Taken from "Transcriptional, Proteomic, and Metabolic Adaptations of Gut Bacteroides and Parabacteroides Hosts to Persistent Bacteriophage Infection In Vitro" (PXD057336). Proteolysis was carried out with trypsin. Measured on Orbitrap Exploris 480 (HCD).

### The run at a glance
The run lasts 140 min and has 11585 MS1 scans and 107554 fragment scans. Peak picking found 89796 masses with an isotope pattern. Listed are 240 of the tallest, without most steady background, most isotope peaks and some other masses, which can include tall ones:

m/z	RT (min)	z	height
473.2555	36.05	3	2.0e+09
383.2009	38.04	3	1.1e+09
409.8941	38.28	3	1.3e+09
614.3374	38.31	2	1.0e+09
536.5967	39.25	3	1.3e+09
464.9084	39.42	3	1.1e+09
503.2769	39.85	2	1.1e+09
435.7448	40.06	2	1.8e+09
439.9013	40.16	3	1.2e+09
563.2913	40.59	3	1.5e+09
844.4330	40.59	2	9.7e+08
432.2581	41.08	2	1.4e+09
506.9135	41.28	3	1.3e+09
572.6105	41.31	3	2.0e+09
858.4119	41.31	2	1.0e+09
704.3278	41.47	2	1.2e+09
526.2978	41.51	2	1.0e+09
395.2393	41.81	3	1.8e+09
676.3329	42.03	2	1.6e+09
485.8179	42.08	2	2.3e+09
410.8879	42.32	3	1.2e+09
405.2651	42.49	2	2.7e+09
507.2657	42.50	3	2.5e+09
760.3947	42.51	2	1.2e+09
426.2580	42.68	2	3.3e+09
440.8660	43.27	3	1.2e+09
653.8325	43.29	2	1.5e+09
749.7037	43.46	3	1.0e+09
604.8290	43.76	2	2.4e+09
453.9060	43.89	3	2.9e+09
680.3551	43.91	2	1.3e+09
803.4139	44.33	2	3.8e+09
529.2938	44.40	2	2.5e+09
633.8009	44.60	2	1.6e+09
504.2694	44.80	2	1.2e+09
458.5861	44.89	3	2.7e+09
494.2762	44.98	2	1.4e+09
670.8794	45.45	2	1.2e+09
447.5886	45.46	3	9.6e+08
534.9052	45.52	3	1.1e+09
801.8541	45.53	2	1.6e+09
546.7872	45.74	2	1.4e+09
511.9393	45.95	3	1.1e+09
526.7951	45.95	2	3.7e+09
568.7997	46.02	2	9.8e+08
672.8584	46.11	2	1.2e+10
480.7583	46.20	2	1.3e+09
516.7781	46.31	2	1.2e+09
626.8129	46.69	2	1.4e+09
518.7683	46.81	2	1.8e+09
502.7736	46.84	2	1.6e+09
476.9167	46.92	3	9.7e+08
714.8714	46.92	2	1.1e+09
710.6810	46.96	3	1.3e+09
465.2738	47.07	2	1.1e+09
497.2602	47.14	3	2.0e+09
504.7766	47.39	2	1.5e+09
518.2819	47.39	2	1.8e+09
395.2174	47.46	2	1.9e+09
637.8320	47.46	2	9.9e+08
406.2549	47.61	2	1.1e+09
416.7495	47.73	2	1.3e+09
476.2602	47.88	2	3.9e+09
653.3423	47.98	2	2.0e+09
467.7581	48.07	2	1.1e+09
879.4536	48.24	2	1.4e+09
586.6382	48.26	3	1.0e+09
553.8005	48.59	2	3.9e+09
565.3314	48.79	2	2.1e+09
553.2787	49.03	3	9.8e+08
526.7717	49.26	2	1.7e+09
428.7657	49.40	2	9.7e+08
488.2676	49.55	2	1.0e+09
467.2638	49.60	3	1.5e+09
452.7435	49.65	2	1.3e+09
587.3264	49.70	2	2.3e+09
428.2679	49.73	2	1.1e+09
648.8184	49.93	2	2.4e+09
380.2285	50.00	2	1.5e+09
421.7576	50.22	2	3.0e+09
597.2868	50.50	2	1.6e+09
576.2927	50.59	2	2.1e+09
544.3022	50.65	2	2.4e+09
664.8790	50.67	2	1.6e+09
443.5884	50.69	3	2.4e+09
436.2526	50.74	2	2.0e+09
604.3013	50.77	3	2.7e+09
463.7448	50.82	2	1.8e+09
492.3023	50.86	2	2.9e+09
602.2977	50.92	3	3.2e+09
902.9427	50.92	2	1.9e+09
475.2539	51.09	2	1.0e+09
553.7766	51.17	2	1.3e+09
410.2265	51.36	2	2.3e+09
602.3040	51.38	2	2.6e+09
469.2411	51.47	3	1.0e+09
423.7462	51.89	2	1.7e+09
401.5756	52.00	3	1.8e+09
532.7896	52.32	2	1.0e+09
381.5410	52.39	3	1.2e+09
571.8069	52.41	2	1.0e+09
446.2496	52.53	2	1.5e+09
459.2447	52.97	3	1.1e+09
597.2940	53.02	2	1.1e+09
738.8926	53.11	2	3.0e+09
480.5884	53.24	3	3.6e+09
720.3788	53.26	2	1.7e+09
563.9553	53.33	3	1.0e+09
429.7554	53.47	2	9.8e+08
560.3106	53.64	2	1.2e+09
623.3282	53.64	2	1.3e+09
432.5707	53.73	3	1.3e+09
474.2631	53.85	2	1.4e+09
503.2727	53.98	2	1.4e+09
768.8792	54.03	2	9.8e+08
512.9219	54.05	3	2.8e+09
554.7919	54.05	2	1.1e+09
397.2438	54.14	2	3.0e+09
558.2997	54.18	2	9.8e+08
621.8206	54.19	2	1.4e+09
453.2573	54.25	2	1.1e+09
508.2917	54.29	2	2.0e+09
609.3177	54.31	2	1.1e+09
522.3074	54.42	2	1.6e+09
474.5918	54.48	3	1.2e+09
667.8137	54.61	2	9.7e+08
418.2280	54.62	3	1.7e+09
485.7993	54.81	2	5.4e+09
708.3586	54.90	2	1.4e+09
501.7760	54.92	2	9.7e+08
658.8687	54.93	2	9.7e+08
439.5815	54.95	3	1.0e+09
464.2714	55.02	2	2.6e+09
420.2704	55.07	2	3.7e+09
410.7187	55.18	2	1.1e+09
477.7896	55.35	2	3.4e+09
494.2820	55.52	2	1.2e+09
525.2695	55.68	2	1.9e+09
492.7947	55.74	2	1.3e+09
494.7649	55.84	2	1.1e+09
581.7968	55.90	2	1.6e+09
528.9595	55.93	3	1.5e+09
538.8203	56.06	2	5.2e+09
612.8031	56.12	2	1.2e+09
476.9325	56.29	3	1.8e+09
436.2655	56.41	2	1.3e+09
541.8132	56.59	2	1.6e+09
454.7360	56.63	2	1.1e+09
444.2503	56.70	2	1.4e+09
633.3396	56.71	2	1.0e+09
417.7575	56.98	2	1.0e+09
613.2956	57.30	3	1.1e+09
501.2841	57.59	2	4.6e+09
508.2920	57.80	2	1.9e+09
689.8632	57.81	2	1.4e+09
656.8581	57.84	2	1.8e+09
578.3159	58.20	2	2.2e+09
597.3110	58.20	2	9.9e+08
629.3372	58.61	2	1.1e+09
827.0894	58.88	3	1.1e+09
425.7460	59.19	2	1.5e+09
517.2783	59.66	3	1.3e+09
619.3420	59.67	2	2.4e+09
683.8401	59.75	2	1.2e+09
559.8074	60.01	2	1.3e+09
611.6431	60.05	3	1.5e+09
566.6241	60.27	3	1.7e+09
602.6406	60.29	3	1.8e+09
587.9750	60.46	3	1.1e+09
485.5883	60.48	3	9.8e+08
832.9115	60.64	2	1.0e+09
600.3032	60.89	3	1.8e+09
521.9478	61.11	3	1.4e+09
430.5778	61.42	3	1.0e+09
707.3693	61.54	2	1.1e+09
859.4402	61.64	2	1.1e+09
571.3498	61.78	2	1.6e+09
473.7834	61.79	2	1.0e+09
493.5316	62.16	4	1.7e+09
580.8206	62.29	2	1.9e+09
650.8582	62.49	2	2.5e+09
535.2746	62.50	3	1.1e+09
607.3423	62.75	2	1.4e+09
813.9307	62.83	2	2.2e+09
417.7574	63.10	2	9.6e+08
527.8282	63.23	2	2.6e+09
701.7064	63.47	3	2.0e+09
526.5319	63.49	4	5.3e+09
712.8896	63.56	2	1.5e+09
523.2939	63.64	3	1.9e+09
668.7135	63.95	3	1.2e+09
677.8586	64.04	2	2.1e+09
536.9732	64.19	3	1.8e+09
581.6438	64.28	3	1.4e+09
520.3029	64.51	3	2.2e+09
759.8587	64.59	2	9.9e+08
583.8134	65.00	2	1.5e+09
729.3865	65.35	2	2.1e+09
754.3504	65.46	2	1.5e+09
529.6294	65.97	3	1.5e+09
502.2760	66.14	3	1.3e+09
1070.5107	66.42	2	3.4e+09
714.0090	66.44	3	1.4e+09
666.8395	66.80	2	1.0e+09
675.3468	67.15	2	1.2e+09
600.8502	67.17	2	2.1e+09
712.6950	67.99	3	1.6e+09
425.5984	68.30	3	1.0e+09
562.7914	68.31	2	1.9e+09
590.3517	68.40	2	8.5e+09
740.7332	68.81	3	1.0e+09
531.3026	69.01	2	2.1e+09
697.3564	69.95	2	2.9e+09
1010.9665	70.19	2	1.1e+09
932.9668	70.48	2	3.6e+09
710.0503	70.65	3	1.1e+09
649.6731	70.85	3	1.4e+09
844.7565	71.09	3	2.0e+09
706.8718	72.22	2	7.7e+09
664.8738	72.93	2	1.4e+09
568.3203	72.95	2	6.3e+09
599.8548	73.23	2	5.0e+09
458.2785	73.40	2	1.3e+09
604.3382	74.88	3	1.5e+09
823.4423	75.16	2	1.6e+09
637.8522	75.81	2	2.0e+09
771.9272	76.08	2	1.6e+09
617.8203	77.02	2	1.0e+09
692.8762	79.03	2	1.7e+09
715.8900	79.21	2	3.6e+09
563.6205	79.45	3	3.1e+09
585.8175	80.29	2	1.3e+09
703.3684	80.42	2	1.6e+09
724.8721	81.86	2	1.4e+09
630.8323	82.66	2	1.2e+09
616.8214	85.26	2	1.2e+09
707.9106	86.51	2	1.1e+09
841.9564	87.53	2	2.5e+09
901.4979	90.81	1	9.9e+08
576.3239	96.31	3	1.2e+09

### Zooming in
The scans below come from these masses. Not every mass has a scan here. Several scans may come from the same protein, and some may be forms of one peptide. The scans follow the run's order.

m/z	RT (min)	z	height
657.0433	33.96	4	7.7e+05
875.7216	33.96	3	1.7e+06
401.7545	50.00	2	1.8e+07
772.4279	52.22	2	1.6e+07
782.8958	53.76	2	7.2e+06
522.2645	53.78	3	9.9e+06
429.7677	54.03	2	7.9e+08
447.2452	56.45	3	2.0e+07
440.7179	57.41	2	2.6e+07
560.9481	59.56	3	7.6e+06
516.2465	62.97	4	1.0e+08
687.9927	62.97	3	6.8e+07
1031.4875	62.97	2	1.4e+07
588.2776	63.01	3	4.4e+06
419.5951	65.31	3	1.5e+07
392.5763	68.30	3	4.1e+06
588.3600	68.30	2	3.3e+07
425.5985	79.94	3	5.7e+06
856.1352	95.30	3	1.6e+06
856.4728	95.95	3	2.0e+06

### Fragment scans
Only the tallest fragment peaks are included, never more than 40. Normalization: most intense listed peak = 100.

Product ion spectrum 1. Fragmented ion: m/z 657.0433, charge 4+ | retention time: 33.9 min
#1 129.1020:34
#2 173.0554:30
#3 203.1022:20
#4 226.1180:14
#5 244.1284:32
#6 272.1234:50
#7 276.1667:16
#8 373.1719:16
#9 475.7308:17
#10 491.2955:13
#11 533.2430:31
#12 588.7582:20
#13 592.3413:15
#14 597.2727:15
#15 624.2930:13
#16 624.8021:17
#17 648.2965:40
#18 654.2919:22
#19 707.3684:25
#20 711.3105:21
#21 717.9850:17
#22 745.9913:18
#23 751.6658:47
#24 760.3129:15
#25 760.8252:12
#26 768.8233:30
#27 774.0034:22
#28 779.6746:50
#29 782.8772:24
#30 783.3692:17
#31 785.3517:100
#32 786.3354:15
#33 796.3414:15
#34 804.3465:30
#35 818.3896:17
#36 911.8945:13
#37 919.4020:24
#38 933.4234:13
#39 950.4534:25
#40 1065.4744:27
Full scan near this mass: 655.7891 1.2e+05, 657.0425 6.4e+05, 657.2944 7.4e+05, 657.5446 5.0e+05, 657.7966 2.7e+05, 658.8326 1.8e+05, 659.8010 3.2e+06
Proposed peptide: NGVTTSDKDVADNNQDNEDTSKTR at M+1
Chance of being right: 90%
Fragment matches:
#1 129.1020:34 unknown
#2 173.0554:30 unknown
#3 203.1022:20 int. TT
#4 226.1180:14 unknown
#5 244.1284:32 int. DK
#6 272.1234:50 unknown
#7 276.1667:16 y2
#8 373.1719:16 unknown
#9 475.7308:17 y8^2
#10 491.2955:13 y4
#11 533.2430:31 y9^2
#12 588.7582:20 y10-17^2
#13 592.3413:15 y5
#14 597.2727:15 y10^2
#15 624.2930:13 unknown
#16 624.8021:17 unknown
#17 648.2965:40 unknown
#18 654.2919:22 y11^2
#19 707.3684:25 y6
#20 711.3105:21 y12^2
#21 717.9850:17 y19^3
#22 745.9913:18 unknown
#23 751.6658:47 y20^3
#24 760.3129:15 y13-17^2
#25 760.8252:12 unknown
#26 768.8233:30 y13^2
#27 774.0034:22 unknown
#28 779.6746:50 unknown
#29 782.8772:24 unknown
#30 783.3692:17 unknown
#31 785.3517:100 y21^3
#32 786.3354:15 unknown
#33 796.3414:15 unknown
#34 804.3465:30 y14^2
#35 818.3896:17 unknown
#36 911.8945:13 unknown
#37 919.4020:24 unknown
#38 933.4234:13 y8-17
#39 950.4534:25 y8
#40 1065.4744:27 y9

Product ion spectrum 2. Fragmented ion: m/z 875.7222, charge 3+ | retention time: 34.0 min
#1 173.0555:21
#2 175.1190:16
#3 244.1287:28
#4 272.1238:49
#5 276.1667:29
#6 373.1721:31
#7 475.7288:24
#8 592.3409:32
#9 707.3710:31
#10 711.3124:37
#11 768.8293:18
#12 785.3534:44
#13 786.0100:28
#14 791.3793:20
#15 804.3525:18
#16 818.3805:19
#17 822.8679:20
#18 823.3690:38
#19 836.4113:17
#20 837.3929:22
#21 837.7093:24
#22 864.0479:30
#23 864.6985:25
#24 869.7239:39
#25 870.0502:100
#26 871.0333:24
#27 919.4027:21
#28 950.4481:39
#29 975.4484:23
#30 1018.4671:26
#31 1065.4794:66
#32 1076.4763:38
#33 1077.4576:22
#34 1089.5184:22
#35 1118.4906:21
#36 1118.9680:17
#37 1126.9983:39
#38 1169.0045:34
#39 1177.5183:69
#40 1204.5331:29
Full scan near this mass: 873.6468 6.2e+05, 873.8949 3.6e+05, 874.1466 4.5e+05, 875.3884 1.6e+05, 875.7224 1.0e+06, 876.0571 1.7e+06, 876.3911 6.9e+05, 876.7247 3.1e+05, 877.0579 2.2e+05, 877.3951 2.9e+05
Proposed peptide: NGVTTSDKDVADNNQDNEDTSKTR at M+1
Chance of being right: 90%
Fragment matches:
#1 173.0555:21 unknown
#2 175.1190:16 y1
#3 244.1287:28 int. DK
#4 272.1238:49 unknown
#5 276.1667:29 y2
#6 373.1721:31 unknown
#7 475.7288:24 y8^2
#8 592.3409:32 y5
#9 707.3710:31 y6
#10 711.3124:37 y12^2
#11 768.8293:18 y13^2
#12 785.3534:44 y21^3
#13 786.0100:28 unknown
#14 791.3793:20 unknown
#15 804.3525:18 y14^2
#16 818.3805:19 unknown
#17 822.8679:20 unknown
#18 823.3690:38 unknown
#19 836.4113:17 y7
#20 837.3929:22 unknown
#21 837.7093:24 unknown
#22 864.0479:30 unknown
#23 864.6985:25 unknown
#24 869.7239:39 p-17^3
#25 870.0502:100 unknown
#26 871.0333:24 unknown
#27 919.4027:21 unknown
#28 950.4481:39 y8
#29 975.4484:23 y17^2
#30 1018.4671:26 unknown
#31 1065.4794:66 y9
#32 1076.4763:38 y19^2
#33 1077.4576:22 unknown
#34 1089.5184:22 unknown
#35 1118.4906:21 y20-17^2
#36 1118.9680:17 unknown
#37 1126.9983:39 y20^2
#38 1169.0045:34 y21-17^2
#39 1177.5183:69 y21^2
#40 1204.5331:29 unknown

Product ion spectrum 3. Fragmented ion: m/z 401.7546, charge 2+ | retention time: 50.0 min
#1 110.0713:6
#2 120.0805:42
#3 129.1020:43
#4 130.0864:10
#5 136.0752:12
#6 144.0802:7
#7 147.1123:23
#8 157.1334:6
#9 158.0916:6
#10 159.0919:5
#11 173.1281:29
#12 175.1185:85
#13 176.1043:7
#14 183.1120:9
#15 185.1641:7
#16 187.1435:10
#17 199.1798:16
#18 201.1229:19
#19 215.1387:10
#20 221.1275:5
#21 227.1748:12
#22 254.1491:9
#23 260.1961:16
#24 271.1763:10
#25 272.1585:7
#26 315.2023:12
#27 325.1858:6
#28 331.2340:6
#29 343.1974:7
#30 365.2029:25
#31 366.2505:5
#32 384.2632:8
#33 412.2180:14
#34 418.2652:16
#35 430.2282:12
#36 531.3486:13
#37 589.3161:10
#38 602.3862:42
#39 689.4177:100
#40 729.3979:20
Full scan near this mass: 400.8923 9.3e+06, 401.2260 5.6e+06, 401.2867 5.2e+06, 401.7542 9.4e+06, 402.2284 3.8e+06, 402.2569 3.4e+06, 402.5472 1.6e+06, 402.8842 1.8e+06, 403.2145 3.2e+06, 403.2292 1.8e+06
Proposed peptide: ISAISAIK
Chance of being right: 99%
Fragment matches:
#1 110.0713:6 unknown
#2 120.0805:42 unknown
#3 129.1020:43 y1-18
#4 130.0864:10 y1-17
#5 136.0752:12 unknown
#6 144.0802:7 unknown
#7 147.1123:23 y1
#8 157.1334:6 unknown
#9 158.0916:6 unknown
#10 159.0919:5 unknown
#11 173.1281:29 a2
#12 175.1185:85 unknown
#13 176.1043:7 unknown
#14 183.1120:9 b2-18
#15 185.1641:7 unknown
#16 187.1435:10 unknown
#17 199.1798:16 unknown
#18 201.1229:19 b2
#19 215.1387:10 unknown
#20 221.1275:5 unknown
#21 227.1748:12 unknown
#22 254.1491:9 b3-18
#23 260.1961:16 y2
#24 271.1763:10 unknown
#25 272.1585:7 b3
#26 315.2023:12 unknown
#27 325.1858:6 unknown
#28 331.2340:6 y3
#29 343.1974:7 int. AISA
#30 365.2029:25 unknown
#31 366.2505:5 unknown
#32 384.2632:8 unknown
#33 412.2180:14 unknown
#34 418.2652:16 y4
#35 430.2282:12 unknown
#36 531.3486:13 y5
#37 589.3161:10 unknown
#38 602.3862:42 y6
#39 689.4177:100 y7
#40 729.3979:20 unknown

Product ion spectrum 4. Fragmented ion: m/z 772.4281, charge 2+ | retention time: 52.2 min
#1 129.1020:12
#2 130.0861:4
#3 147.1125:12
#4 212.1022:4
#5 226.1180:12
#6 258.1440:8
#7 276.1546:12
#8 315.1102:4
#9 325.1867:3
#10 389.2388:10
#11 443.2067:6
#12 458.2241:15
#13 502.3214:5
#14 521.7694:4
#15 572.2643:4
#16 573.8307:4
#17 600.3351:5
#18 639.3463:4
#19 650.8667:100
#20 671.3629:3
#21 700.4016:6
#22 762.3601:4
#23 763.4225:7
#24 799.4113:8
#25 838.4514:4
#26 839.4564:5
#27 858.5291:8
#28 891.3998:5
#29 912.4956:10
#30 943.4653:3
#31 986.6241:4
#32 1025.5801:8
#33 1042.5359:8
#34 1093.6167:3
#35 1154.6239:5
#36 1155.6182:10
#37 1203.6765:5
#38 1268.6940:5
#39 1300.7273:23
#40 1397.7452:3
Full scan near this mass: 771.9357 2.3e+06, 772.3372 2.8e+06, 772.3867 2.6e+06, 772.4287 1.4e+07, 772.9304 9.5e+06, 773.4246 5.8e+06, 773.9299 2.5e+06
Proposed peptide: GSVPGC(cam)KGSIVIIEK
Chance of being right: 99%
Fragment matches:
#1 129.1020:12 y1-18
#2 130.0861:4 y1-17
#3 147.1125:12 y1
#4 212.1022:4 unknown
#5 226.1180:12 b3-18
#6 258.1440:8 y2-18
#7 276.1546:12 y2
#8 315.1102:4 int. PGC(cam)
#9 325.1867:3 unknown
#10 389.2388:10 y3
#11 443.2067:6 int. PGC(cam)K
#12 458.2241:15 unknown
#13 502.3214:5 y4
#14 521.7694:4 b11^2
#15 572.2643:4 unknown
#16 573.8307:4 y10^2
#17 600.3351:5 unknown
#18 639.3463:4 unknown
#19 650.8667:100 y12^2
#20 671.3629:3 unknown
#21 700.4016:6 y13^2
#22 762.3601:4 unknown
#23 763.4225:7 p-18^2
#24 799.4113:8 unknown
#25 838.4514:4 unknown
#26 839.4564:5 unknown
#27 858.5291:8 y8
#28 891.3998:5 unknown
#29 912.4956:10 unknown
#30 943.4653:3 b10
#31 986.6241:4 y9
#32 1025.5801:8 unknown
#33 1042.5359:8 b11
#34 1093.6167:3 unknown
#35 1154.6239:5 unknown
#36 1155.6182:10 b12
#37 1203.6765:5 y11
#38 1268.6940:5 b13
#39 1300.7273:23 y12
#40 1397.7452:3 b14

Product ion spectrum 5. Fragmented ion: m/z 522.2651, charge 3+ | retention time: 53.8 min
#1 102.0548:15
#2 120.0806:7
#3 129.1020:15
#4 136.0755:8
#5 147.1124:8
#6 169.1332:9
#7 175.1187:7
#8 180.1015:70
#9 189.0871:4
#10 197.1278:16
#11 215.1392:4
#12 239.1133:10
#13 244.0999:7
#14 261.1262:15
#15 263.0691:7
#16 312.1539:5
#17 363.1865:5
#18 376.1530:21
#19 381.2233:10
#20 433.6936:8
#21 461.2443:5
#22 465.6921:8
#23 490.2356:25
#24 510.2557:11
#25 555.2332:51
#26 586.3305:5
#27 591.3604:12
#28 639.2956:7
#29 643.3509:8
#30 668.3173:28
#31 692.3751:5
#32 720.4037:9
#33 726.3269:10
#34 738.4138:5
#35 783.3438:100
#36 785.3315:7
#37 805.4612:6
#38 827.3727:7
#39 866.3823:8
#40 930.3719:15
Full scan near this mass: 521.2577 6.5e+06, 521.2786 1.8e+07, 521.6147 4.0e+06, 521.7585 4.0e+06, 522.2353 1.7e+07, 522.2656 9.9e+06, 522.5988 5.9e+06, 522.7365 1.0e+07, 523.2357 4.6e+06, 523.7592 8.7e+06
Proposed peptide: EIRPLETSEFSEK
Chance of being right: 99%
Fragment matches:
#1 102.0548:15 a1
#2 120.0806:7 imm. F
#3 129.1020:15 y1-18
#4 136.0755:8 unknown
#5 147.1124:8 y1
#6 169.1332:9 unknown
#7 175.1187:7 unknown
#8 180.1015:70 unknown
#9 189.0871:4 unknown
#10 197.1278:16 unknown
#11 215.1392:4 a2
#12 239.1133:10 unknown
#13 244.0999:7 unknown
#14 261.1262:15 unknown
#15 263.0691:7 unknown
#16 312.1539:5 unknown
#17 363.1865:5 y3
#18 376.1530:21 unknown
#19 381.2233:10 b3-18
#20 433.6936:8 unknown
#21 461.2443:5 unknown
#22 465.6921:8 unknown
#23 490.2356:25 unknown
#24 510.2557:11 y4
#25 555.2332:51 unknown
#26 586.3305:5 unknown
#27 591.3604:12 b5-18
#28 639.2956:7 y5
#29 643.3509:8 unknown
#30 668.3173:28 unknown
#31 692.3751:5 unknown
#32 720.4037:9 b6-18
#33 726.3269:10 y6
#34 738.4138:5 b6
#35 783.3438:100 unknown
#36 785.3315:7 unknown
#37 805.4612:6 unknown
#38 827.3727:7 y7
#39 866.3823:8 unknown
#40 930.3719:15 unknown
Likely interfering peptide: LM(ox)DIGC(cam)YR [z=2] - y1 175.12; b2 261.13; b3 376.15; y4 555.23; y5 668.32; y6 783.34

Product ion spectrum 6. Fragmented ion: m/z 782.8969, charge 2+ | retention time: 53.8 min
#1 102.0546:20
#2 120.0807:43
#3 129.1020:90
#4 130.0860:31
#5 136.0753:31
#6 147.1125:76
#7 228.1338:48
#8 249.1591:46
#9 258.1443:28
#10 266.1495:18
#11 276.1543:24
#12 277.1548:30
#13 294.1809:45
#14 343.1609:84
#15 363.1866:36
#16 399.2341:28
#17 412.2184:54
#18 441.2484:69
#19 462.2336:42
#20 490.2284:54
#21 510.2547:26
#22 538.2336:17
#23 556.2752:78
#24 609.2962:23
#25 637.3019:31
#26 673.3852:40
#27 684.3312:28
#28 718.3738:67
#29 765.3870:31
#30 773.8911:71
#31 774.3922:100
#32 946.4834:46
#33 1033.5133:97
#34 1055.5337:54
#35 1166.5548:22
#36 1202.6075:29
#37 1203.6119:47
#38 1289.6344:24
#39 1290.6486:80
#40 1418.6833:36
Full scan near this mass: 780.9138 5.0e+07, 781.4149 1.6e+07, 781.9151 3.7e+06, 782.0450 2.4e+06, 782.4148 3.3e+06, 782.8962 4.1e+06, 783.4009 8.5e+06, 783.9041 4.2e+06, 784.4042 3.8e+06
The same neutral mass as scan 5, at another charge and at about the same time. The peaks in common include that scan's y1, y3 and y4.
Proposed peptide: EIRPLETSEFSEK
Chance of being right: 99%
Fragment matches:
#1 102.0546:20 a1
#2 120.0807:43 imm. F
#3 129.1020:90 y1-18
#4 130.0860:31 y1-17
#5 136.0753:31 unknown
#6 147.1125:76 y1
#7 228.1338:48 unknown
#8 249.1591:46 unknown
#9 258.1443:28 y2-18
#10 266.1495:18 unknown
#11 276.1543:24 y2
#12 277.1548:30 unknown
#13 294.1809:45 unknown
#14 343.1609:84 unknown
#15 363.1866:36 y3
#16 399.2341:28 b3
#17 412.2184:54 unknown
#18 441.2484:69 unknown
#19 462.2336:42 unknown
#20 490.2284:54 unknown
#21 510.2547:26 y4
#22 538.2336:17 unknown
#23 556.2752:78 unknown
#24 609.2962:23 unknown
#25 637.3019:31 unknown
#26 673.3852:40 unknown
#27 684.3312:28 unknown
#28 718.3738:67 y12^2
#29 765.3870:31 unknown
#30 773.8911:71 p-18^2
#31 774.3922:100 p-18^2 M+1
#32 946.4834:46 unknown
#33 1033.5133:97 unknown
#34 1055.5337:54 b9
#35 1166.5548:22 y10
#36 1202.6075:29 b10
#37 1203.6119:47 unknown
#38 1289.6344:24 b11
#39 1290.6486:80 unknown
#40 1418.6833:36 b12

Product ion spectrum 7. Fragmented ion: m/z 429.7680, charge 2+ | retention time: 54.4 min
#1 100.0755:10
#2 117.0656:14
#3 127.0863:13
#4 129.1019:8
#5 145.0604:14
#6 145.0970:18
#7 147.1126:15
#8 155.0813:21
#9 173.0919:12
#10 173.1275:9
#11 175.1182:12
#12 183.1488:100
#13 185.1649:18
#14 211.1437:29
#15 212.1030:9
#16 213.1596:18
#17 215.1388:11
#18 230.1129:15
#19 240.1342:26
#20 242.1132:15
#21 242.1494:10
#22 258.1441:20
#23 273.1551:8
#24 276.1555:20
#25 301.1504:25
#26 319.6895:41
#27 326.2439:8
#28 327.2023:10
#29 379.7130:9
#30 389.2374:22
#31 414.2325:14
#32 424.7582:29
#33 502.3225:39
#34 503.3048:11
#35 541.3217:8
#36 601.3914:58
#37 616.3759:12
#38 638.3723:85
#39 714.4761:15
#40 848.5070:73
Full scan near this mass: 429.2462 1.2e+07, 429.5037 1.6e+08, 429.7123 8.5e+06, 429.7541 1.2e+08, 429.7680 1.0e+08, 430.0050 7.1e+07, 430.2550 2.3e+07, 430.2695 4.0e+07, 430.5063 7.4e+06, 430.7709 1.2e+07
Proposed peptide: GSIVIIEK
Chance of being right: 50%
Close rivals: GSIVLIEK (prob. 50%)
Fragment matches, assuming the first:
#1 100.0755:10 unknown
#2 117.0656:14 a2
#3 127.0863:13 unknown
#4 129.1019:8 y1-18
#5 145.0604:14 b2
#6 145.0970:18 unknown
#7 147.1126:15 y1
#8 155.0813:21 unknown
#9 173.0919:12 unknown
#10 173.1275:9 unknown
#11 175.1182:12 unknown
#12 183.1488:100 unknown
#13 185.1649:18 unknown
#14 211.1437:29 unknown
#15 212.1030:9 unknown
#16 213.1596:18 unknown
#17 215.1388:11 unknown
#18 230.1129:15 unknown
#19 240.1342:26 b3-18
#20 242.1132:15 unknown
#21 242.1494:10 unknown
#22 258.1441:20 b3
#23 273.1551:8 unknown
#24 276.1555:20 y2
#25 301.1504:25 unknown
#26 319.6895:41 unknown
#27 326.2439:8 int. IVI
#28 327.2023:10 unknown
#29 379.7130:9 unknown
#30 389.2374:22 y3
#31 414.2325:14 unknown
#32 424.7582:29 unknown
#33 502.3225:39 y4
#34 503.3048:11 unknown
#35 541.3217:8 unknown
#36 601.3914:58 y5
#37 616.3759:12 unknown
#38 638.3723:85 unknown
#39 714.4761:15 y6
#40 848.5070:73 unknown
Likely interfering peptide: ATGAIVSGPIPLPTHKR [z=4] - b2 173.09; y1 175.12; b3 230.11; b4 301.15; b5 414.23; y4 541.32; y5 638.37; y7 848.51

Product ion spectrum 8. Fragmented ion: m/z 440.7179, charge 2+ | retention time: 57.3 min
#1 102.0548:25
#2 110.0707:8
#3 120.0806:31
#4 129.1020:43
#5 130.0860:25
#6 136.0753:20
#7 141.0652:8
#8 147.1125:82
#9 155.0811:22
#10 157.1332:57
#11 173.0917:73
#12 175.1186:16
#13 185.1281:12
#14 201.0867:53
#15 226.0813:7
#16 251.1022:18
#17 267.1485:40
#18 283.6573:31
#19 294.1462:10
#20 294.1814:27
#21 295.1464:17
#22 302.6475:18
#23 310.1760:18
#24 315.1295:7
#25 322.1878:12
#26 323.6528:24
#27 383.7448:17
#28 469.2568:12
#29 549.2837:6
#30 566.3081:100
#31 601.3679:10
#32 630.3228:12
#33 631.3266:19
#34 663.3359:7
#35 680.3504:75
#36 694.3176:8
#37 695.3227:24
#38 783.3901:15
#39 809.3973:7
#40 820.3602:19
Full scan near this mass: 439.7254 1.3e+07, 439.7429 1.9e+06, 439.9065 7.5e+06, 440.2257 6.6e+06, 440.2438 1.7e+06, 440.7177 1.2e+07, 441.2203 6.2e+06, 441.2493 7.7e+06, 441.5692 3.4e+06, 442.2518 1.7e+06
Proposed peptide: AENPFFR
Chance of being right: 99%
Fragment matches:
#1 102.0548:25 imm. E
#2 110.0707:8 unknown
#3 120.0806:31 imm. F
#4 129.1020:43 unknown
#5 130.0860:25 unknown
#6 136.0753:20 unknown
#7 141.0652:8 unknown
#8 147.1125:82 unknown
#9 155.0811:22 unknown
#10 157.1332:57 unknown
#11 173.0917:73 a2
#12 175.1186:16 y1
#13 185.1281:12 unknown
#14 201.0867:53 b2
#15 226.0813:7 unknown
#16 251.1022:18 unknown
#17 267.1485:40 int. FF-28
#18 283.6573:31 y4^2
#19 294.1462:10 unknown
#20 294.1814:27 unknown
#21 295.1464:17 int. FF
#22 302.6475:18 unknown
#23 310.1760:18 unknown
#24 315.1295:7 b3
#25 322.1878:12 y2
#26 323.6528:24 unknown
#27 383.7448:17 unknown
#28 469.2568:12 y3
#29 549.2837:6 y4-17
#30 566.3081:100 y4
#31 601.3679:10 unknown
#32 630.3228:12 unknown
#33 631.3266:19 unknown
#34 663.3359:7 unknown
#35 680.3504:75 y5
#36 694.3176:8 unknown
#37 695.3227:24 unknown
#38 783.3901:15 unknown
#39 809.3973:7 y6
#40 820.3602:19 unknown

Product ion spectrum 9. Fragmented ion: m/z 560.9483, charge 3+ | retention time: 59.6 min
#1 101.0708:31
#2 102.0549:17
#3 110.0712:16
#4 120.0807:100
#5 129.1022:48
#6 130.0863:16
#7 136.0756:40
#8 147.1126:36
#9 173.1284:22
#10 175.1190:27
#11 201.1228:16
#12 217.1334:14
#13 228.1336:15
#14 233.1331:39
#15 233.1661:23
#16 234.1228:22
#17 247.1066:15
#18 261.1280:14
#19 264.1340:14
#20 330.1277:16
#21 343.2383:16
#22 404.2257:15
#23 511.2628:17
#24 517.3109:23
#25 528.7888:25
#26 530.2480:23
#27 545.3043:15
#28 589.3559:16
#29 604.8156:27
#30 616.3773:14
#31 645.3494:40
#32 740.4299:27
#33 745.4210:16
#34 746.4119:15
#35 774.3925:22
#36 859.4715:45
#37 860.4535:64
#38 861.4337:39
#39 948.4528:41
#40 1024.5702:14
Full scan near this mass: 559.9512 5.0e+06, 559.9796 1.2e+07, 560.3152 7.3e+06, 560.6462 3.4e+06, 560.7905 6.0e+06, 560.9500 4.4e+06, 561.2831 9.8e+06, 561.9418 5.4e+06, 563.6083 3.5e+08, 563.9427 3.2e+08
Proposed peptide: QYLSIQSSEGYLHR
Chance of being right: 90%
Fragment matches:
#1 101.0708:31 a1
#2 102.0549:17 imm. E
#3 110.0712:16 imm. H
#4 120.0807:100 unknown
#5 129.1022:48 unknown
#6 130.0863:16 unknown
#7 136.0756:40 imm. Y
#8 147.1126:36 unknown
#9 173.1284:22 unknown
#10 175.1190:27 y1
#11 201.1228:16 unknown
#12 217.1334:14 unknown
#13 228.1336:15 unknown
#14 233.1331:39 unknown
#15 233.1661:23 unknown
#16 234.1228:22 unknown
#17 247.1066:15 unknown
#18 261.1280:14 unknown
#19 264.1340:14 a2
#20 330.1277:16 unknown
#21 343.2383:16 unknown
#22 404.2257:15 unknown
#23 511.2628:17 unknown
#24 517.3109:23 unknown
#25 528.7888:25 unknown
#26 530.2480:23 y9-17^2
#27 545.3043:15 unknown
#28 589.3559:16 unknown
#29 604.8156:27 unknown
#30 616.3773:14 unknown
#31 645.3494:40 y5
#32 740.4299:27 unknown
#33 745.4210:16 unknown
#34 746.4119:15 unknown
#35 774.3925:22 y6
#36 859.4715:45 unknown
#37 860.4535:64 unknown
#38 861.4337:39 y7
#39 948.4528:41 y8
#40 1024.5702:14 unknown
Likely interfering peptide: M(ox)LDEVLAASR [z=2] - b2 261.13; y4 404.23; y5 517.31; y6 616.38; y7 745.42; y8 860.45

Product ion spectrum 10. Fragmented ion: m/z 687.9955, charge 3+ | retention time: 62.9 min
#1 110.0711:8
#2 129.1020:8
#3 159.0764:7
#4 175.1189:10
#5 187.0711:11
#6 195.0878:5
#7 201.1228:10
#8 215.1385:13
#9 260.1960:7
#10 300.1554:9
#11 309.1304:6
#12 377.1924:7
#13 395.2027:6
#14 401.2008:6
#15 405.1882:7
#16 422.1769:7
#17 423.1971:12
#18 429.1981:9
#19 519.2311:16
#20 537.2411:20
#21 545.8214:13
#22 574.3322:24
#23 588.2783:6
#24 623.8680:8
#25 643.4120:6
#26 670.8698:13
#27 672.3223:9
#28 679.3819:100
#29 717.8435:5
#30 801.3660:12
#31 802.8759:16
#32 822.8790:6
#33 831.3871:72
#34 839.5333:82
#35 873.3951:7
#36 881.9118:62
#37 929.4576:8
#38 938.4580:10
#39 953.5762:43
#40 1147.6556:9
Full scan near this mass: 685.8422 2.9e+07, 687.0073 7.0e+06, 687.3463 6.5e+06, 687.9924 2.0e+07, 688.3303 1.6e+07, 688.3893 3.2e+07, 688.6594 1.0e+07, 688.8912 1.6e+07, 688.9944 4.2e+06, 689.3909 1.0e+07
Proposed peptide: ADLTGGNFDELKEHIC(cam)SR
Chance of being right: 99%
Fragment matches:
#1 110.0711:8 imm. H
#2 129.1020:8 unknown
#3 159.0764:7 a2
#4 175.1189:10 y1
#5 187.0711:11 b2
#6 195.0878:5 unknown
#7 201.1228:10 unknown
#8 215.1385:13 unknown
#9 260.1960:7 unknown
#10 300.1554:9 b3
#11 309.1304:6 unknown
#12 377.1924:7 int. KEH-18
#13 395.2027:6 int. KEH
#14 401.2008:6 b4
#15 405.1882:7 unknown
#16 422.1769:7 y3
#17 423.1971:12 unknown
#18 429.1981:9 unknown
#19 519.2311:16 unknown
#20 537.2411:20 unknown
#21 545.8214:13 unknown
#22 574.3322:24 unknown
#23 588.2783:6 y15^3
#24 623.8680:8 unknown
#25 643.4120:6 unknown
#26 670.8698:13 unknown
#27 672.3223:9 y5
#28 679.3819:100 unknown
#29 717.8435:5 unknown
#30 801.3660:12 y6
#31 802.8759:16 y13^2
#32 822.8790:6 y14-17^2
#33 831.3871:72 y14^2
#34 839.5333:82 unknown
#35 873.3951:7 y15-17^2
#36 881.9118:62 y15^2
#37 929.4576:8 y7
#38 938.4580:10 y16^2
#39 953.5762:43 unknown
#40 1147.6556:9 unknown
Likely interfering peptide: EVGHNPVLLLER [z=2] - b4 423.20; b5 537.24; y5 643.41; y7 839.53; y8 953.58; y10 1147.66

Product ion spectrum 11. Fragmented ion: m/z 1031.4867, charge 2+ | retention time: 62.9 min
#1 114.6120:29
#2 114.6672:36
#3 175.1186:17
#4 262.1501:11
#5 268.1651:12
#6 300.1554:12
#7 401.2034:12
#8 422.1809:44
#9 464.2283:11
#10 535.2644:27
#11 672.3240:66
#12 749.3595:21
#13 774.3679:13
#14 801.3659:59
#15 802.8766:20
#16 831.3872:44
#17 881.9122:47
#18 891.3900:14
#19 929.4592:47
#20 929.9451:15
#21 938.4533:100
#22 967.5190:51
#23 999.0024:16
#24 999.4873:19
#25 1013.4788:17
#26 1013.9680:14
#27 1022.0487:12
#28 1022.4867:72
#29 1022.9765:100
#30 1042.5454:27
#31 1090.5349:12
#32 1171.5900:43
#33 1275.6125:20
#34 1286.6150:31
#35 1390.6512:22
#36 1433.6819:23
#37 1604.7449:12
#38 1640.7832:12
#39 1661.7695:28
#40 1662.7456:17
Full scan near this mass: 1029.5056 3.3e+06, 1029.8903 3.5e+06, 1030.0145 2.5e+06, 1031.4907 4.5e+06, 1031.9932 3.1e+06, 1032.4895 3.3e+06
Same neutral mass as scan 10, in a different charge state and at about the same time. Recurring here: that scan's y3, y5, y6, y7, y13^2, y14^2, y15^2 and y16^2.
Proposed peptide: ADLTGGNFDELKEHIC(cam)SR
Chance of being right: 99%
Fragment matches:
#1 114.6120:29 unknown
#2 114.6672:36 unknown
#3 175.1186:17 y1
#4 262.1501:11 y2
#5 268.1651:12 unknown
#6 300.1554:12 b3
#7 401.2034:12 b4
#8 422.1809:44 y3
#9 464.2283:11 unknown
#10 535.2644:27 y4
#11 672.3240:66 y5
#12 749.3595:21 unknown
#13 774.3679:13 y12^2
#14 801.3659:59 y6
#15 802.8766:20 y13^2
#16 831.3872:44 y14^2
#17 881.9122:47 y15^2
#18 891.3900:14 b9
#19 929.4592:47 y7
#20 929.9451:15 y16-17^2
#21 938.4533:100 y16^2
#22 967.5190:51 unknown
#23 999.0024:16 unknown
#24 999.4873:19 unknown
#25 1013.4788:17 unknown
#26 1013.9680:14 unknown
#27 1022.0487:12 unknown
#28 1022.4867:72 p-18^2
#29 1022.9765:100 p-17^2
#30 1042.5454:27 y8
#31 1090.5349:12 unknown
#32 1171.5900:43 y9
#33 1275.6125:20 unknown
#34 1286.6150:31 y10
#35 1390.6512:22 b13
#36 1433.6819:23 y11
#37 1604.7449:12 y13
#38 1640.7832:12 b15
#39 1661.7695:28 y14
#40 1662.7456:17 unknown

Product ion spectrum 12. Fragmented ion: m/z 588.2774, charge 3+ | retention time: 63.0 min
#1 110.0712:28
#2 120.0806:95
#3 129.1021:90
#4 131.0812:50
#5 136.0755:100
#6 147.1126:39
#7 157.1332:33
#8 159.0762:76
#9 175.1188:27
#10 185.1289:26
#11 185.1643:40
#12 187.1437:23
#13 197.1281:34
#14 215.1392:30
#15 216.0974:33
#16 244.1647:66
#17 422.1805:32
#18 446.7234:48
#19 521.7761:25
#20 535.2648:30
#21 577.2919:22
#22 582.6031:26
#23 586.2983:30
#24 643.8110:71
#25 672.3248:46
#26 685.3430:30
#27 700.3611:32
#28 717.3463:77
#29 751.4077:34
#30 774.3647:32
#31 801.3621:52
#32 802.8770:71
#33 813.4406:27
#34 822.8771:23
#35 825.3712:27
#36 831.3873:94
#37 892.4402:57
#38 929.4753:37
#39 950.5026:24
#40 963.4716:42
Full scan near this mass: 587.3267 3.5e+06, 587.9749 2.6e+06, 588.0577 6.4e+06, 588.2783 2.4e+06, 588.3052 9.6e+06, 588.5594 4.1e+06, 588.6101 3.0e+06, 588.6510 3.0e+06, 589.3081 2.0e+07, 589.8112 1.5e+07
Against scan 11, the neutral mass is about 299.15 Da lighter. The peaks in common include scan 11's y1, y3, y4, y5, y6, y12^2, y13^2 and y14^2.
Proposed peptide: TGGNFDELKEHIC(cam)SR
Chance of being right: 99%
Fragment matches:
#1 110.0712:28 imm. H
#2 120.0806:95 imm. F
#3 129.1021:90 unknown
#4 131.0812:50 a2
#5 136.0755:100 unknown
#6 147.1126:39 unknown
#7 157.1332:33 unknown
#8 159.0762:76 b2
#9 175.1188:27 y1
#10 185.1289:26 unknown
#11 185.1643:40 unknown
#12 187.1437:23 unknown
#13 197.1281:34 unknown
#14 215.1392:30 unknown
#15 216.0974:33 b3
#16 244.1647:66 unknown
#17 422.1805:32 y3
#18 446.7234:48 unknown
#19 521.7761:25 y8^2
#20 535.2648:30 y4
#21 577.2919:22 y9-18^2
#22 582.6031:26 p-17^3
#23 586.2983:30 y9^2
#24 643.8110:71 y10^2
#25 672.3248:46 y5
#26 685.3430:30 unknown
#27 700.3611:32 unknown
#28 717.3463:77 y11^2
#29 751.4077:34 unknown
#30 774.3647:32 y12^2
#31 801.3621:52 y6
#32 802.8770:71 y13^2
#33 813.4406:27 unknown
#34 822.8771:23 y14-17^2
#35 825.3712:27 unknown
#36 831.3873:94 y14^2
#37 892.4402:57 unknown
#38 929.4753:37 unknown
#39 950.5026:24 unknown
#40 963.4716:42 unknown

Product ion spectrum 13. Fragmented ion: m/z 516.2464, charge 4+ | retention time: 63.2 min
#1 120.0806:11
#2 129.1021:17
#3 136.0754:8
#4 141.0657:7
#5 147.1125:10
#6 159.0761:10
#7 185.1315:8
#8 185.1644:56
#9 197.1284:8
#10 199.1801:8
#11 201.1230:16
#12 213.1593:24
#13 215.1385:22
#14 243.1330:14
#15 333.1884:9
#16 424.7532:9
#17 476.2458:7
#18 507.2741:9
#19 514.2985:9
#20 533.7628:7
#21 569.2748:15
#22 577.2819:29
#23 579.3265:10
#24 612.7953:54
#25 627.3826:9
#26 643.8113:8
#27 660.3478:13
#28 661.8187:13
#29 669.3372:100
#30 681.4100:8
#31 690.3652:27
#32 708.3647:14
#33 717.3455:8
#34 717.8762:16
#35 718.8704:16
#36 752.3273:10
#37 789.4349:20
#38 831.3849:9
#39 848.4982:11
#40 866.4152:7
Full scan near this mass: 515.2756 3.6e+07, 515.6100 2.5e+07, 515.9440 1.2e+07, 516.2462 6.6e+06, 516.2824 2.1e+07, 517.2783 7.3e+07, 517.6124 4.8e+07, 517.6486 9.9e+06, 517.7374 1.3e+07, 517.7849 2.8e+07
Relative to scan 12, the neutral mass is about 299.15 Da heavier. Shared peaks include that scan's y10^2, y11^2 and y14^2.
Proposed peptide: ADLTGGNFDELKEHIC(cam)SR
Chance of being right: 60%
Fragment matches:
#1 120.0806:11 imm. F
#2 129.1021:17 unknown
#3 136.0754:8 unknown
#4 141.0657:7 unknown
#5 147.1125:10 unknown
#6 159.0761:10 a2
#7 185.1315:8 unknown
#8 185.1644:56 unknown
#9 197.1284:8 unknown
#10 199.1801:8 unknown
#11 201.1230:16 unknown
#12 213.1593:24 unknown
#13 215.1385:22 unknown
#14 243.1330:14 unknown
#15 333.1884:9 unknown
#16 424.7532:9 unknown
#17 476.2458:7 unknown
#18 507.2741:9 unknown
#19 514.2985:9 unknown
#20 533.7628:7 unknown
#21 569.2748:15 unknown
#22 577.2819:29 y9-18^2
#23 579.3265:10 unknown
#24 612.7953:54 unknown
#25 627.3826:9 unknown
#26 643.8113:8 y10^2
#27 660.3478:13 unknown
#28 661.8187:13 unknown
#29 669.3372:100 unknown
#30 681.4100:8 unknown
#31 690.3652:27 unknown
#32 708.3647:14 unknown
#33 717.3455:8 y11^2
#34 717.8762:16 unknown
#35 718.8704:16 unknown
#36 752.3273:10 unknown
#37 789.4349:20 unknown
#38 831.3849:9 y14^2
#39 848.4982:11 unknown
#40 866.4152:7 unknown

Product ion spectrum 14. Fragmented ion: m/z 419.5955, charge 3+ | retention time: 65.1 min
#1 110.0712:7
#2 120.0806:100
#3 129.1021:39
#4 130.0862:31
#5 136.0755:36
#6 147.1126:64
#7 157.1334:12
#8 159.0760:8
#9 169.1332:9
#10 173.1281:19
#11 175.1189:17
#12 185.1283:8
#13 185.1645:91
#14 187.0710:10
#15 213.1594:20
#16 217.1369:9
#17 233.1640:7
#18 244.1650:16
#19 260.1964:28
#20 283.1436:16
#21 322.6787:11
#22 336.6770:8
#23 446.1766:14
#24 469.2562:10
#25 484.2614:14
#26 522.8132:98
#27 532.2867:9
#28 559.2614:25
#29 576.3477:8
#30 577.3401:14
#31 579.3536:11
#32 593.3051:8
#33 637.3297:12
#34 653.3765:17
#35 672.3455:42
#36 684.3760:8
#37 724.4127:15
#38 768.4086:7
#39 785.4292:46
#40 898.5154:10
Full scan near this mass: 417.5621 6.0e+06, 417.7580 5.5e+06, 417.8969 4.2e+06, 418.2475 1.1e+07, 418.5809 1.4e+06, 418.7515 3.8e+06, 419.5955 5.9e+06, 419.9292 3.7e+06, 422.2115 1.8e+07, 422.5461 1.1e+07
Proposed peptide: VLPD(-h2o)HNLLLIK
Chance of being right: 35%
Fragment matches:
#1 110.0712:7 imm. H
#2 120.0806:100 unknown
#3 129.1021:39 y1-18
#4 130.0862:31 y1-17
#5 136.0755:36 unknown
#6 147.1126:64 y1
#7 157.1334:12 unknown
#8 159.0760:8 unknown
#9 169.1332:9 unknown
#10 173.1281:19 unknown
#11 175.1189:17 unknown
#12 185.1283:8 unknown
#13 185.1645:91 a2
#14 187.0710:10 unknown
#15 213.1594:20 b2
#16 217.1369:9 unknown
#17 233.1640:7 unknown
#18 244.1650:16 unknown
#19 260.1964:28 y2
#20 283.1436:16 unknown
#21 322.6787:11 unknown
#22 336.6770:8 unknown
#23 446.1766:14 int. PD(-h2o)HN
#24 469.2562:10 unknown
#25 484.2614:14 unknown
#26 522.8132:98 y9^2
#27 532.2867:9 unknown
#28 559.2614:25 int. PD(-h2o)HNL
#29 576.3477:8 unknown
#30 577.3401:14 unknown
#31 579.3536:11 y10^2
#32 593.3051:8 unknown
#33 637.3297:12 unknown
#34 653.3765:17 unknown
#35 672.3455:42 int. PD(-h2o)HNLL
#36 684.3760:8 unknown
#37 724.4127:15 unknown
#38 768.4086:7 unknown
#39 785.4292:46 unknown
#40 898.5154:10 unknown

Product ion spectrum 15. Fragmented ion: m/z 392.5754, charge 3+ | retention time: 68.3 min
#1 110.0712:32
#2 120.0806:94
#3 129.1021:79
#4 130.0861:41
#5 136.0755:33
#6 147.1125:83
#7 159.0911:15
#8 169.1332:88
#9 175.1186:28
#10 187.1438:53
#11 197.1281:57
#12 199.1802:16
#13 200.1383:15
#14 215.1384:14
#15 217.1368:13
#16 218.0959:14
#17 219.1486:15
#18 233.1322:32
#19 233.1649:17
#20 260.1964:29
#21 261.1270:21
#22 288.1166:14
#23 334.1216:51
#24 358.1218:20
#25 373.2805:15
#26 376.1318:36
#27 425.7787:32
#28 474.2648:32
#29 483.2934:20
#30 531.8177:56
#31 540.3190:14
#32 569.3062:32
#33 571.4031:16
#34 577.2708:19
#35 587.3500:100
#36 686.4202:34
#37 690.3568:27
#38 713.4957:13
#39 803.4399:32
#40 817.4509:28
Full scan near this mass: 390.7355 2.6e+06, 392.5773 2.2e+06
Proposed peptide: LPDHNLLLIK
Chance of being right: 99%
Fragment matches:
#1 110.0712:32 imm. H
#2 120.0806:94 unknown
#3 129.1021:79 y1-18
#4 130.0861:41 y1-17
#5 136.0755:33 unknown
#6 147.1125:83 y1
#7 159.0911:15 unknown
#8 169.1332:88 unknown
#9 175.1186:28 unknown
#10 187.1438:53 y3^2
#11 197.1281:57 unknown
#12 199.1802:16 unknown
#13 200.1383:15 unknown
#14 215.1384:14 unknown
#15 217.1368:13 unknown
#16 218.0959:14 unknown
#17 219.1486:15 unknown
#18 233.1322:32 unknown
#19 233.1649:17 unknown
#20 260.1964:29 y2
#21 261.1270:21 unknown
#22 288.1166:14 unknown
#23 334.1216:51 unknown
#24 358.1218:20 unknown
#25 373.2805:15 y3
#26 376.1318:36 unknown
#27 425.7787:32 y7^2
#28 474.2648:32 unknown
#29 483.2934:20 y8^2
#30 531.8177:56 y9^2
#31 540.3190:14 unknown
#32 569.3062:32 unknown
#33 571.4031:16 unknown
#34 577.2708:19 b5
#35 587.3500:100 unknown
#36 686.4202:34 unknown
#37 690.3568:27 b6
#38 713.4957:13 y6
#39 803.4399:32 b7
#40 817.4509:28 unknown

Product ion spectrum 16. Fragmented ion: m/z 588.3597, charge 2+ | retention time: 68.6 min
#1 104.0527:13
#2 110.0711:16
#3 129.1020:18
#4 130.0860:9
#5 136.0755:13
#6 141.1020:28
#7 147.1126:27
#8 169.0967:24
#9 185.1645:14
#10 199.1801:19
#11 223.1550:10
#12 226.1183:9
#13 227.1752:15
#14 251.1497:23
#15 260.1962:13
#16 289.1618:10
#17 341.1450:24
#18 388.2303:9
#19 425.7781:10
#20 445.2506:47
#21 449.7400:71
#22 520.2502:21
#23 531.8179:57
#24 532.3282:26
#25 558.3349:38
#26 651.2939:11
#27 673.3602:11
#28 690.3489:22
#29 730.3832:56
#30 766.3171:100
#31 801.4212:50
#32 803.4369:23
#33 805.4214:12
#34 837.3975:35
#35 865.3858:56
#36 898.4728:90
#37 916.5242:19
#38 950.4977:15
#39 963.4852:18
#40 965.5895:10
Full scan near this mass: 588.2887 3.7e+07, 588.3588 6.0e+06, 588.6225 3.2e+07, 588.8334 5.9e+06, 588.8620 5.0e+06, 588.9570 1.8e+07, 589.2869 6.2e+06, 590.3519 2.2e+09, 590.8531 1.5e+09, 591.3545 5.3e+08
Same neutral mass as scan 15, in a different charge state and at about the same time. The peaks in common include scan 15's b6, b7, y1, y2, y7^2 and y9^2.
Proposed peptide: LPDHNLLLIK
Chance of being right: 99%
Fragment matches:
#1 104.0527:13 unknown
#2 110.0711:16 imm. H
#3 129.1020:18 y1-18
#4 130.0860:9 y1-17
#5 136.0755:13 unknown
#6 141.1020:28 unknown
#7 147.1126:27 y1
#8 169.0967:24 unknown
#9 185.1645:14 unknown
#10 199.1801:19 unknown
#11 223.1550:10 unknown
#12 226.1183:9 unknown
#13 227.1752:15 unknown
#14 251.1497:23 unknown
#15 260.1962:13 y2
#16 289.1618:10 unknown
#17 341.1450:24 unknown
#18 388.2303:9 unknown
#19 425.7781:10 y7^2
#20 445.2506:47 unknown
#21 449.7400:71 unknown
#22 520.2502:21 unknown
#23 531.8179:57 y9^2
#24 532.3282:26 unknown
#25 558.3349:38 unknown
#26 651.2939:11 unknown
#27 673.3602:11 unknown
#28 690.3489:22 b6
#29 730.3832:56 unknown
#30 766.3171:100 unknown
#31 801.4212:50 unknown
#32 803.4369:23 b7
#33 805.4214:12 unknown
#34 837.3975:35 unknown
#35 865.3858:56 unknown
#36 898.4728:90 unknown
#37 916.5242:19 b8
#38 950.4977:15 unknown
#39 963.4852:18 unknown
#40 965.5895:10 unknown

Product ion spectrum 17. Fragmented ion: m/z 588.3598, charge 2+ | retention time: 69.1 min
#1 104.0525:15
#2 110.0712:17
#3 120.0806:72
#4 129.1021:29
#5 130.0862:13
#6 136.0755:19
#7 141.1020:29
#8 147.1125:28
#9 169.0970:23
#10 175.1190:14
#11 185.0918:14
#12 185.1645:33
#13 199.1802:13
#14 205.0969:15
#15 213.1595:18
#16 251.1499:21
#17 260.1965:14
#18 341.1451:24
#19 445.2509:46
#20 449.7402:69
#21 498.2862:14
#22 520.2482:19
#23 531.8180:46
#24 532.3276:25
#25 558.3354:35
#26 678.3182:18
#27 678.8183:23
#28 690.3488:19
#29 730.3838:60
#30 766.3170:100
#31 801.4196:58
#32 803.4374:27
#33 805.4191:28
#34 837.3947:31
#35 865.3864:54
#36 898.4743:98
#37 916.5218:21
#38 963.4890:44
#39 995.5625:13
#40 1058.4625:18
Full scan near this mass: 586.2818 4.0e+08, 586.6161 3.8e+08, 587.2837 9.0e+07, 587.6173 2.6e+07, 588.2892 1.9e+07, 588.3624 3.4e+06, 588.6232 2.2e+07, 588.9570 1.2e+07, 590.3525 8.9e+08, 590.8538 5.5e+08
Same precursor as scan 16. The peaks in common include scan 16's b6, b7, b8, y1, y2 and y9^2.
Proposed peptide: LPDHNLLLIK
Chance of being right: 85%
Fragment matches:
#1 104.0525:15 unknown
#2 110.0712:17 imm. H
#3 120.0806:72 unknown
#4 129.1021:29 y1-18
#5 130.0862:13 y1-17
#6 136.0755:19 unknown
#7 141.1020:29 unknown
#8 147.1125:28 y1
#9 169.0970:23 unknown
#10 175.1190:14 unknown
#11 185.0918:14 unknown
#12 185.1645:33 unknown
#13 199.1802:13 unknown
#14 205.0969:15 unknown
#15 213.1595:18 unknown
#16 251.1499:21 unknown
#17 260.1965:14 y2
#18 341.1451:24 unknown
#19 445.2509:46 unknown
#20 449.7402:69 unknown
#21 498.2862:14 unknown
#22 520.2482:19 unknown
#23 531.8180:46 y9^2
#24 532.3276:25 unknown
#25 558.3354:35 unknown
#26 678.3182:18 unknown
#27 678.8183:23 unknown
#28 690.3488:19 b6
#29 730.3838:60 unknown
#30 766.3170:100 unknown
#31 801.4196:58 unknown
#32 803.4374:27 b7
#33 805.4191:28 unknown
#34 837.3947:31 unknown
#35 865.3864:54 unknown
#36 898.4743:98 unknown
#37 916.5218:21 b8
#38 963.4890:44 unknown
#39 995.5625:13 unknown
#40 1058.4625:18 unknown

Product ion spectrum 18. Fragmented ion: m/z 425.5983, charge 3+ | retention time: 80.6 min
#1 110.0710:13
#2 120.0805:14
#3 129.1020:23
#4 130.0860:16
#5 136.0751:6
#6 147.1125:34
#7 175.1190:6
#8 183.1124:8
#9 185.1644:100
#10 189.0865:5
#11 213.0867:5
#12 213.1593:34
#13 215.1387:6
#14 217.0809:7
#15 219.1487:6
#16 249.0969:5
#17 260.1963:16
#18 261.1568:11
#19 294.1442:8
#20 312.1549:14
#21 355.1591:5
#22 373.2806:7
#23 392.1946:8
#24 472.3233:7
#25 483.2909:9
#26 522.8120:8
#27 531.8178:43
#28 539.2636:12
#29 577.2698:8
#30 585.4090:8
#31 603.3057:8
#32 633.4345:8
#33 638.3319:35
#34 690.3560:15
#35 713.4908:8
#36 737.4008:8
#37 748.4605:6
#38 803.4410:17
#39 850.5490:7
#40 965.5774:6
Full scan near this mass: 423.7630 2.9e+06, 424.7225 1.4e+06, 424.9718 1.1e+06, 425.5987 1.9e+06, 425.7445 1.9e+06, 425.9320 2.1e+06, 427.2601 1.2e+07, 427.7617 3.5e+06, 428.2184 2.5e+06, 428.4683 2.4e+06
Compared with scan 17, the neutral mass is about 99.07 Da heavier. Shared peaks include scan 17's y1, y2 and y9^2.
Proposed peptide: VLPDHNLLLIK
Chance of being right: 99%
Fragment matches:
#1 110.0710:13 imm. H
#2 120.0805:14 unknown
#3 129.1020:23 y1-18
#4 130.0860:16 y1-17
#5 136.0751:6 unknown
#6 147.1125:34 y1
#7 175.1190:6 unknown
#8 183.1124:8 unknown
#9 185.1644:100 a2
#10 189.0865:5 unknown
#11 213.0867:5 int. PD
#12 213.1593:34 b2
#13 215.1387:6 unknown
#14 217.0809:7 unknown
#15 219.1487:6 unknown
#16 249.0969:5 unknown
#17 260.1963:16 y2
#18 261.1568:11 unknown
#19 294.1442:8 unknown
#20 312.1549:14 unknown
#21 355.1591:5 unknown
#22 373.2806:7 y3
#23 392.1946:8 unknown
#24 472.3233:7 unknown
#25 483.2909:9 y8^2
#26 522.8120:8 y9-18^2
#27 531.8178:43 y9^2
#28 539.2636:12 unknown
#29 577.2698:8 int. PDHNL
#30 585.4090:8 unknown
#31 603.3057:8 unknown
#32 633.4345:8 unknown
#33 638.3319:35 unknown
#34 690.3560:15 int. PDHNLL
#35 713.4908:8 y6
#36 737.4008:8 unknown
#37 748.4605:6 unknown
#38 803.4410:17 unknown
#39 850.5490:7 y7
#40 965.5774:6 y8

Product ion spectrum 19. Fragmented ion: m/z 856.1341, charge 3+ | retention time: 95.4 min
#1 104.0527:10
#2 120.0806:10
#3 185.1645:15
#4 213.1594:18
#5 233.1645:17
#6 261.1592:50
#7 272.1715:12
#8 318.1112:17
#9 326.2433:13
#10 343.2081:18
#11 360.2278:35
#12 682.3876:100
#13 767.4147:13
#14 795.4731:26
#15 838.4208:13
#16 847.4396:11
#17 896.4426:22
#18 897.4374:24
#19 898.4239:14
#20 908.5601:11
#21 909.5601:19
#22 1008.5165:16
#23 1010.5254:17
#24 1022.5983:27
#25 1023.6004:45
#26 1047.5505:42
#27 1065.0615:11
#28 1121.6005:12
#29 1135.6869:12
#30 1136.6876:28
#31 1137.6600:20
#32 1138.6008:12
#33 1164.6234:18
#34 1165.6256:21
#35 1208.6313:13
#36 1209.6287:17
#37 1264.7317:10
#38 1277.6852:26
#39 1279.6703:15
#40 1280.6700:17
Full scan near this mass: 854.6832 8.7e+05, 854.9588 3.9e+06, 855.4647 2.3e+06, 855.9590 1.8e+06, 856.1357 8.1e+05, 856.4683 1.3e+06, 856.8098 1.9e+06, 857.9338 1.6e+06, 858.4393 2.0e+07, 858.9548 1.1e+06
Proposed peptide: LFVLPNETIVYPGHGAPTTIGIEK
Chance of being right: 60%
Fragment matches:
#1 104.0527:10 unknown
#2 120.0806:10 imm. F
#3 185.1645:15 unknown
#4 213.1594:18 unknown
#5 233.1645:17 a2
#6 261.1592:50 b2
#7 272.1715:12 unknown
#8 318.1112:17 unknown
#9 326.2433:13 unknown
#10 343.2081:18 unknown
#11 360.2278:35 b3
#12 682.3876:100 unknown
#13 767.4147:13 unknown
#14 795.4731:26 unknown
#15 838.4208:13 unknown
#16 847.4396:11 unknown
#17 896.4426:22 unknown
#18 897.4374:24 unknown
#19 898.4239:14 unknown
#20 908.5601:11 unknown
#21 909.5601:19 unknown
#22 1008.5165:16 unknown
#23 1010.5254:17 unknown
#24 1022.5983:27 unknown
#25 1023.6004:45 unknown
#26 1047.5505:42 y20^2
#27 1065.0615:11 unknown
#28 1121.6005:12 unknown
#29 1135.6869:12 unknown
#30 1136.6876:28 unknown
#31 1137.6600:20 unknown
#32 1138.6008:12 unknown
#33 1164.6234:18 unknown
#34 1165.6256:21 unknown
#35 1208.6313:13 unknown
#36 1209.6287:17 unknown
#37 1264.7317:10 unknown
#38 1277.6852:26 y13
#39 1279.6703:15 unknown
#40 1280.6700:17 unknown
Likely interfering peptide: EAMNQLNLIPEIAPR [z=2] - y2 272.17; y3 343.21; y6 682.39; y7 795.47; y8 908.56; y9 1022.60; y10 1135.69

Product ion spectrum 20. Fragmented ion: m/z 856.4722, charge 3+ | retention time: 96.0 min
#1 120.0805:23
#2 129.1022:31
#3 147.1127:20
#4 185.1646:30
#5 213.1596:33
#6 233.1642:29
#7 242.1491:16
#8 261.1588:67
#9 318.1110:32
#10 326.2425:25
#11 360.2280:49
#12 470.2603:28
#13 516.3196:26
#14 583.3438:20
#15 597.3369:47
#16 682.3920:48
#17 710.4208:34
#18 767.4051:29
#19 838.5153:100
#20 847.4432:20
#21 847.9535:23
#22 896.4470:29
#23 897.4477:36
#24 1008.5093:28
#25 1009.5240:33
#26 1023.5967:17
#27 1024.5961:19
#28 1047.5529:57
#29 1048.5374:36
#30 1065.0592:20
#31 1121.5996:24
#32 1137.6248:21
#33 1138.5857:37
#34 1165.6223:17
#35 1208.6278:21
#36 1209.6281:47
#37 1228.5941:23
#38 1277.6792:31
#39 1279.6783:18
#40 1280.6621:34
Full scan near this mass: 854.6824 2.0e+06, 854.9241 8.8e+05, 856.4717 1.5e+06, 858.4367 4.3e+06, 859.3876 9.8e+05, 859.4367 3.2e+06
Proposed peptide: LFVLPNETIVYPGHGAPTTIGIEK at M+1
Chance of being right: 60%
Close rivals: VIILLTDGTNNKGDISPLTAAEIAK (prob. 10%)
Fragment matches, assuming the first:
#1 120.0805:23 imm. F
#2 129.1022:31 y1-18
#3 147.1127:20 y1
#4 185.1646:30 unknown
#5 213.1596:33 unknown
#6 233.1642:29 a2
#7 242.1491:16 unknown
#8 261.1588:67 b2
#9 318.1110:32 unknown
#10 326.2425:25 unknown
#11 360.2280:49 b3
#12 470.2603:28 int. PTTIG
#13 516.3196:26 unknown
#14 583.3438:20 int. PTTIGI
#15 597.3369:47 unknown
#16 682.3920:48 unknown
#17 710.4208:34 unknown
#18 767.4051:29 unknown
#19 838.5153:100 unknown
#20 847.4432:20 unknown
#21 847.9535:23 unknown
#22 896.4470:29 unknown
#23 897.4477:36 unknown
#24 1008.5093:28 unknown
#25 1009.5240:33 unknown
#26 1023.5967:17 unknown
#27 1024.5961:19 unknown
#28 1047.5529:57 y20^2
#29 1048.5374:36 unknown
#30 1065.0592:20 unknown
#31 1121.5996:24 unknown
#32 1137.6248:21 b22-17^2
#33 1138.5857:37 unknown
#34 1165.6223:17 unknown
#35 1208.6278:21 unknown
#36 1209.6281:47 unknown
#37 1228.5941:23 unknown
#38 1277.6792:31 y13
#39 1279.6783:18 unknown
#40 1280.6621:34 unknown

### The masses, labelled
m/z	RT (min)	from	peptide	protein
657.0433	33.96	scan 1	NGVTTSDKDVADNNQDNEDTSKTR at M+1	Tetratricopeptide repeat protein (A0A414LL25)
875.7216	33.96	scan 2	NGVTTSDKDVADNNQDNEDTSKTR at M+1	Tetratricopeptide repeat protein (A0A414LL25)
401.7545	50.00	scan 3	ISAISAIK	ptp
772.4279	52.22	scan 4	GSVPGC(cam)KGSIVIIEK	rplC
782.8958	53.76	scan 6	EIRPLETSEFSEK	ptp
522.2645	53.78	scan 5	EIRPLETSEFSEK	ptp
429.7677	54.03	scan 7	GSIVIIEK (I or L uncertain)	rplC
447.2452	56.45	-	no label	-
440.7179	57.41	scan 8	AENPFFR	MBL fold metallo-hydrolase (A0A4Q5HDJ4)
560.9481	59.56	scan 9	QYLSIQSSEGYLHR	ptp
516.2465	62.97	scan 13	ADLTGGNFDELKEHIC(cam)SR (uncertain)	MBL fold metallo-hydrolase (A0A4Q5HDJ4), if the peptide is right
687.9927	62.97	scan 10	ADLTGGNFDELKEHIC(cam)SR	MBL fold metallo-hydrolase (A0A4Q5HDJ4)
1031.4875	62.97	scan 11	ADLTGGNFDELKEHIC(cam)SR	MBL fold metallo-hydrolase (A0A4Q5HDJ4)
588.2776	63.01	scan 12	TGGNFDELKEHIC(cam)SR	MBL fold metallo-hydrolase (A0A4Q5HDJ4)
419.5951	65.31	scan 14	VLPD(-h2o)HNLLLIK (only a guess)	rplC, if the peptide is right
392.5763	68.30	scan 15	LPDHNLLLIK	rplC
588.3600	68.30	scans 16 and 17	LPDHNLLLIK	rplC
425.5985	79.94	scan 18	VLPDHNLLLIK	rplC
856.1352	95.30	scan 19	LFVLPNETIVYPGHGAPTTIGIEK (uncertain)	MBL fold metallo-hydrolase (A0A4Q5HDJ4), if the peptide is right
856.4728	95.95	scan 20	LFVLPNETIVYPGHGAPTTIGIEK at M+1 (uncertain)	MBL fold metallo-hydrolase (A0A4Q5HDJ4), if the peptide is right

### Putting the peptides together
- Scans 3, 5, 6 and 9: 3 peptides of Prolyl tri/tetrapeptidyl aminopeptidase (ptp, A0A6N2UQ20, Bacteroides intestinalis). These scans cover residues 33-53 and 329-342 of its 431 residues.
- Scans 4, 7, 15, 16, 17 and 18: 4 peptides of Large ribosomal subunit protein uL3 (rplC, A0A139L2X3, Bacteroides intestinalis). These scans cover residues 180-205 of its 205 residues. Scan 14 may belong here too.
- Scans 8, 10, 11 and 12: 3 peptides of MBL fold metallo-hydrolase (EAJ06_11510, A0A4Q5HDJ4, Bacteroides intestinalis). These scans cover residues 164-181 and 206-212 of its 212 residues. Scans 13, 19 and 20 may belong here too.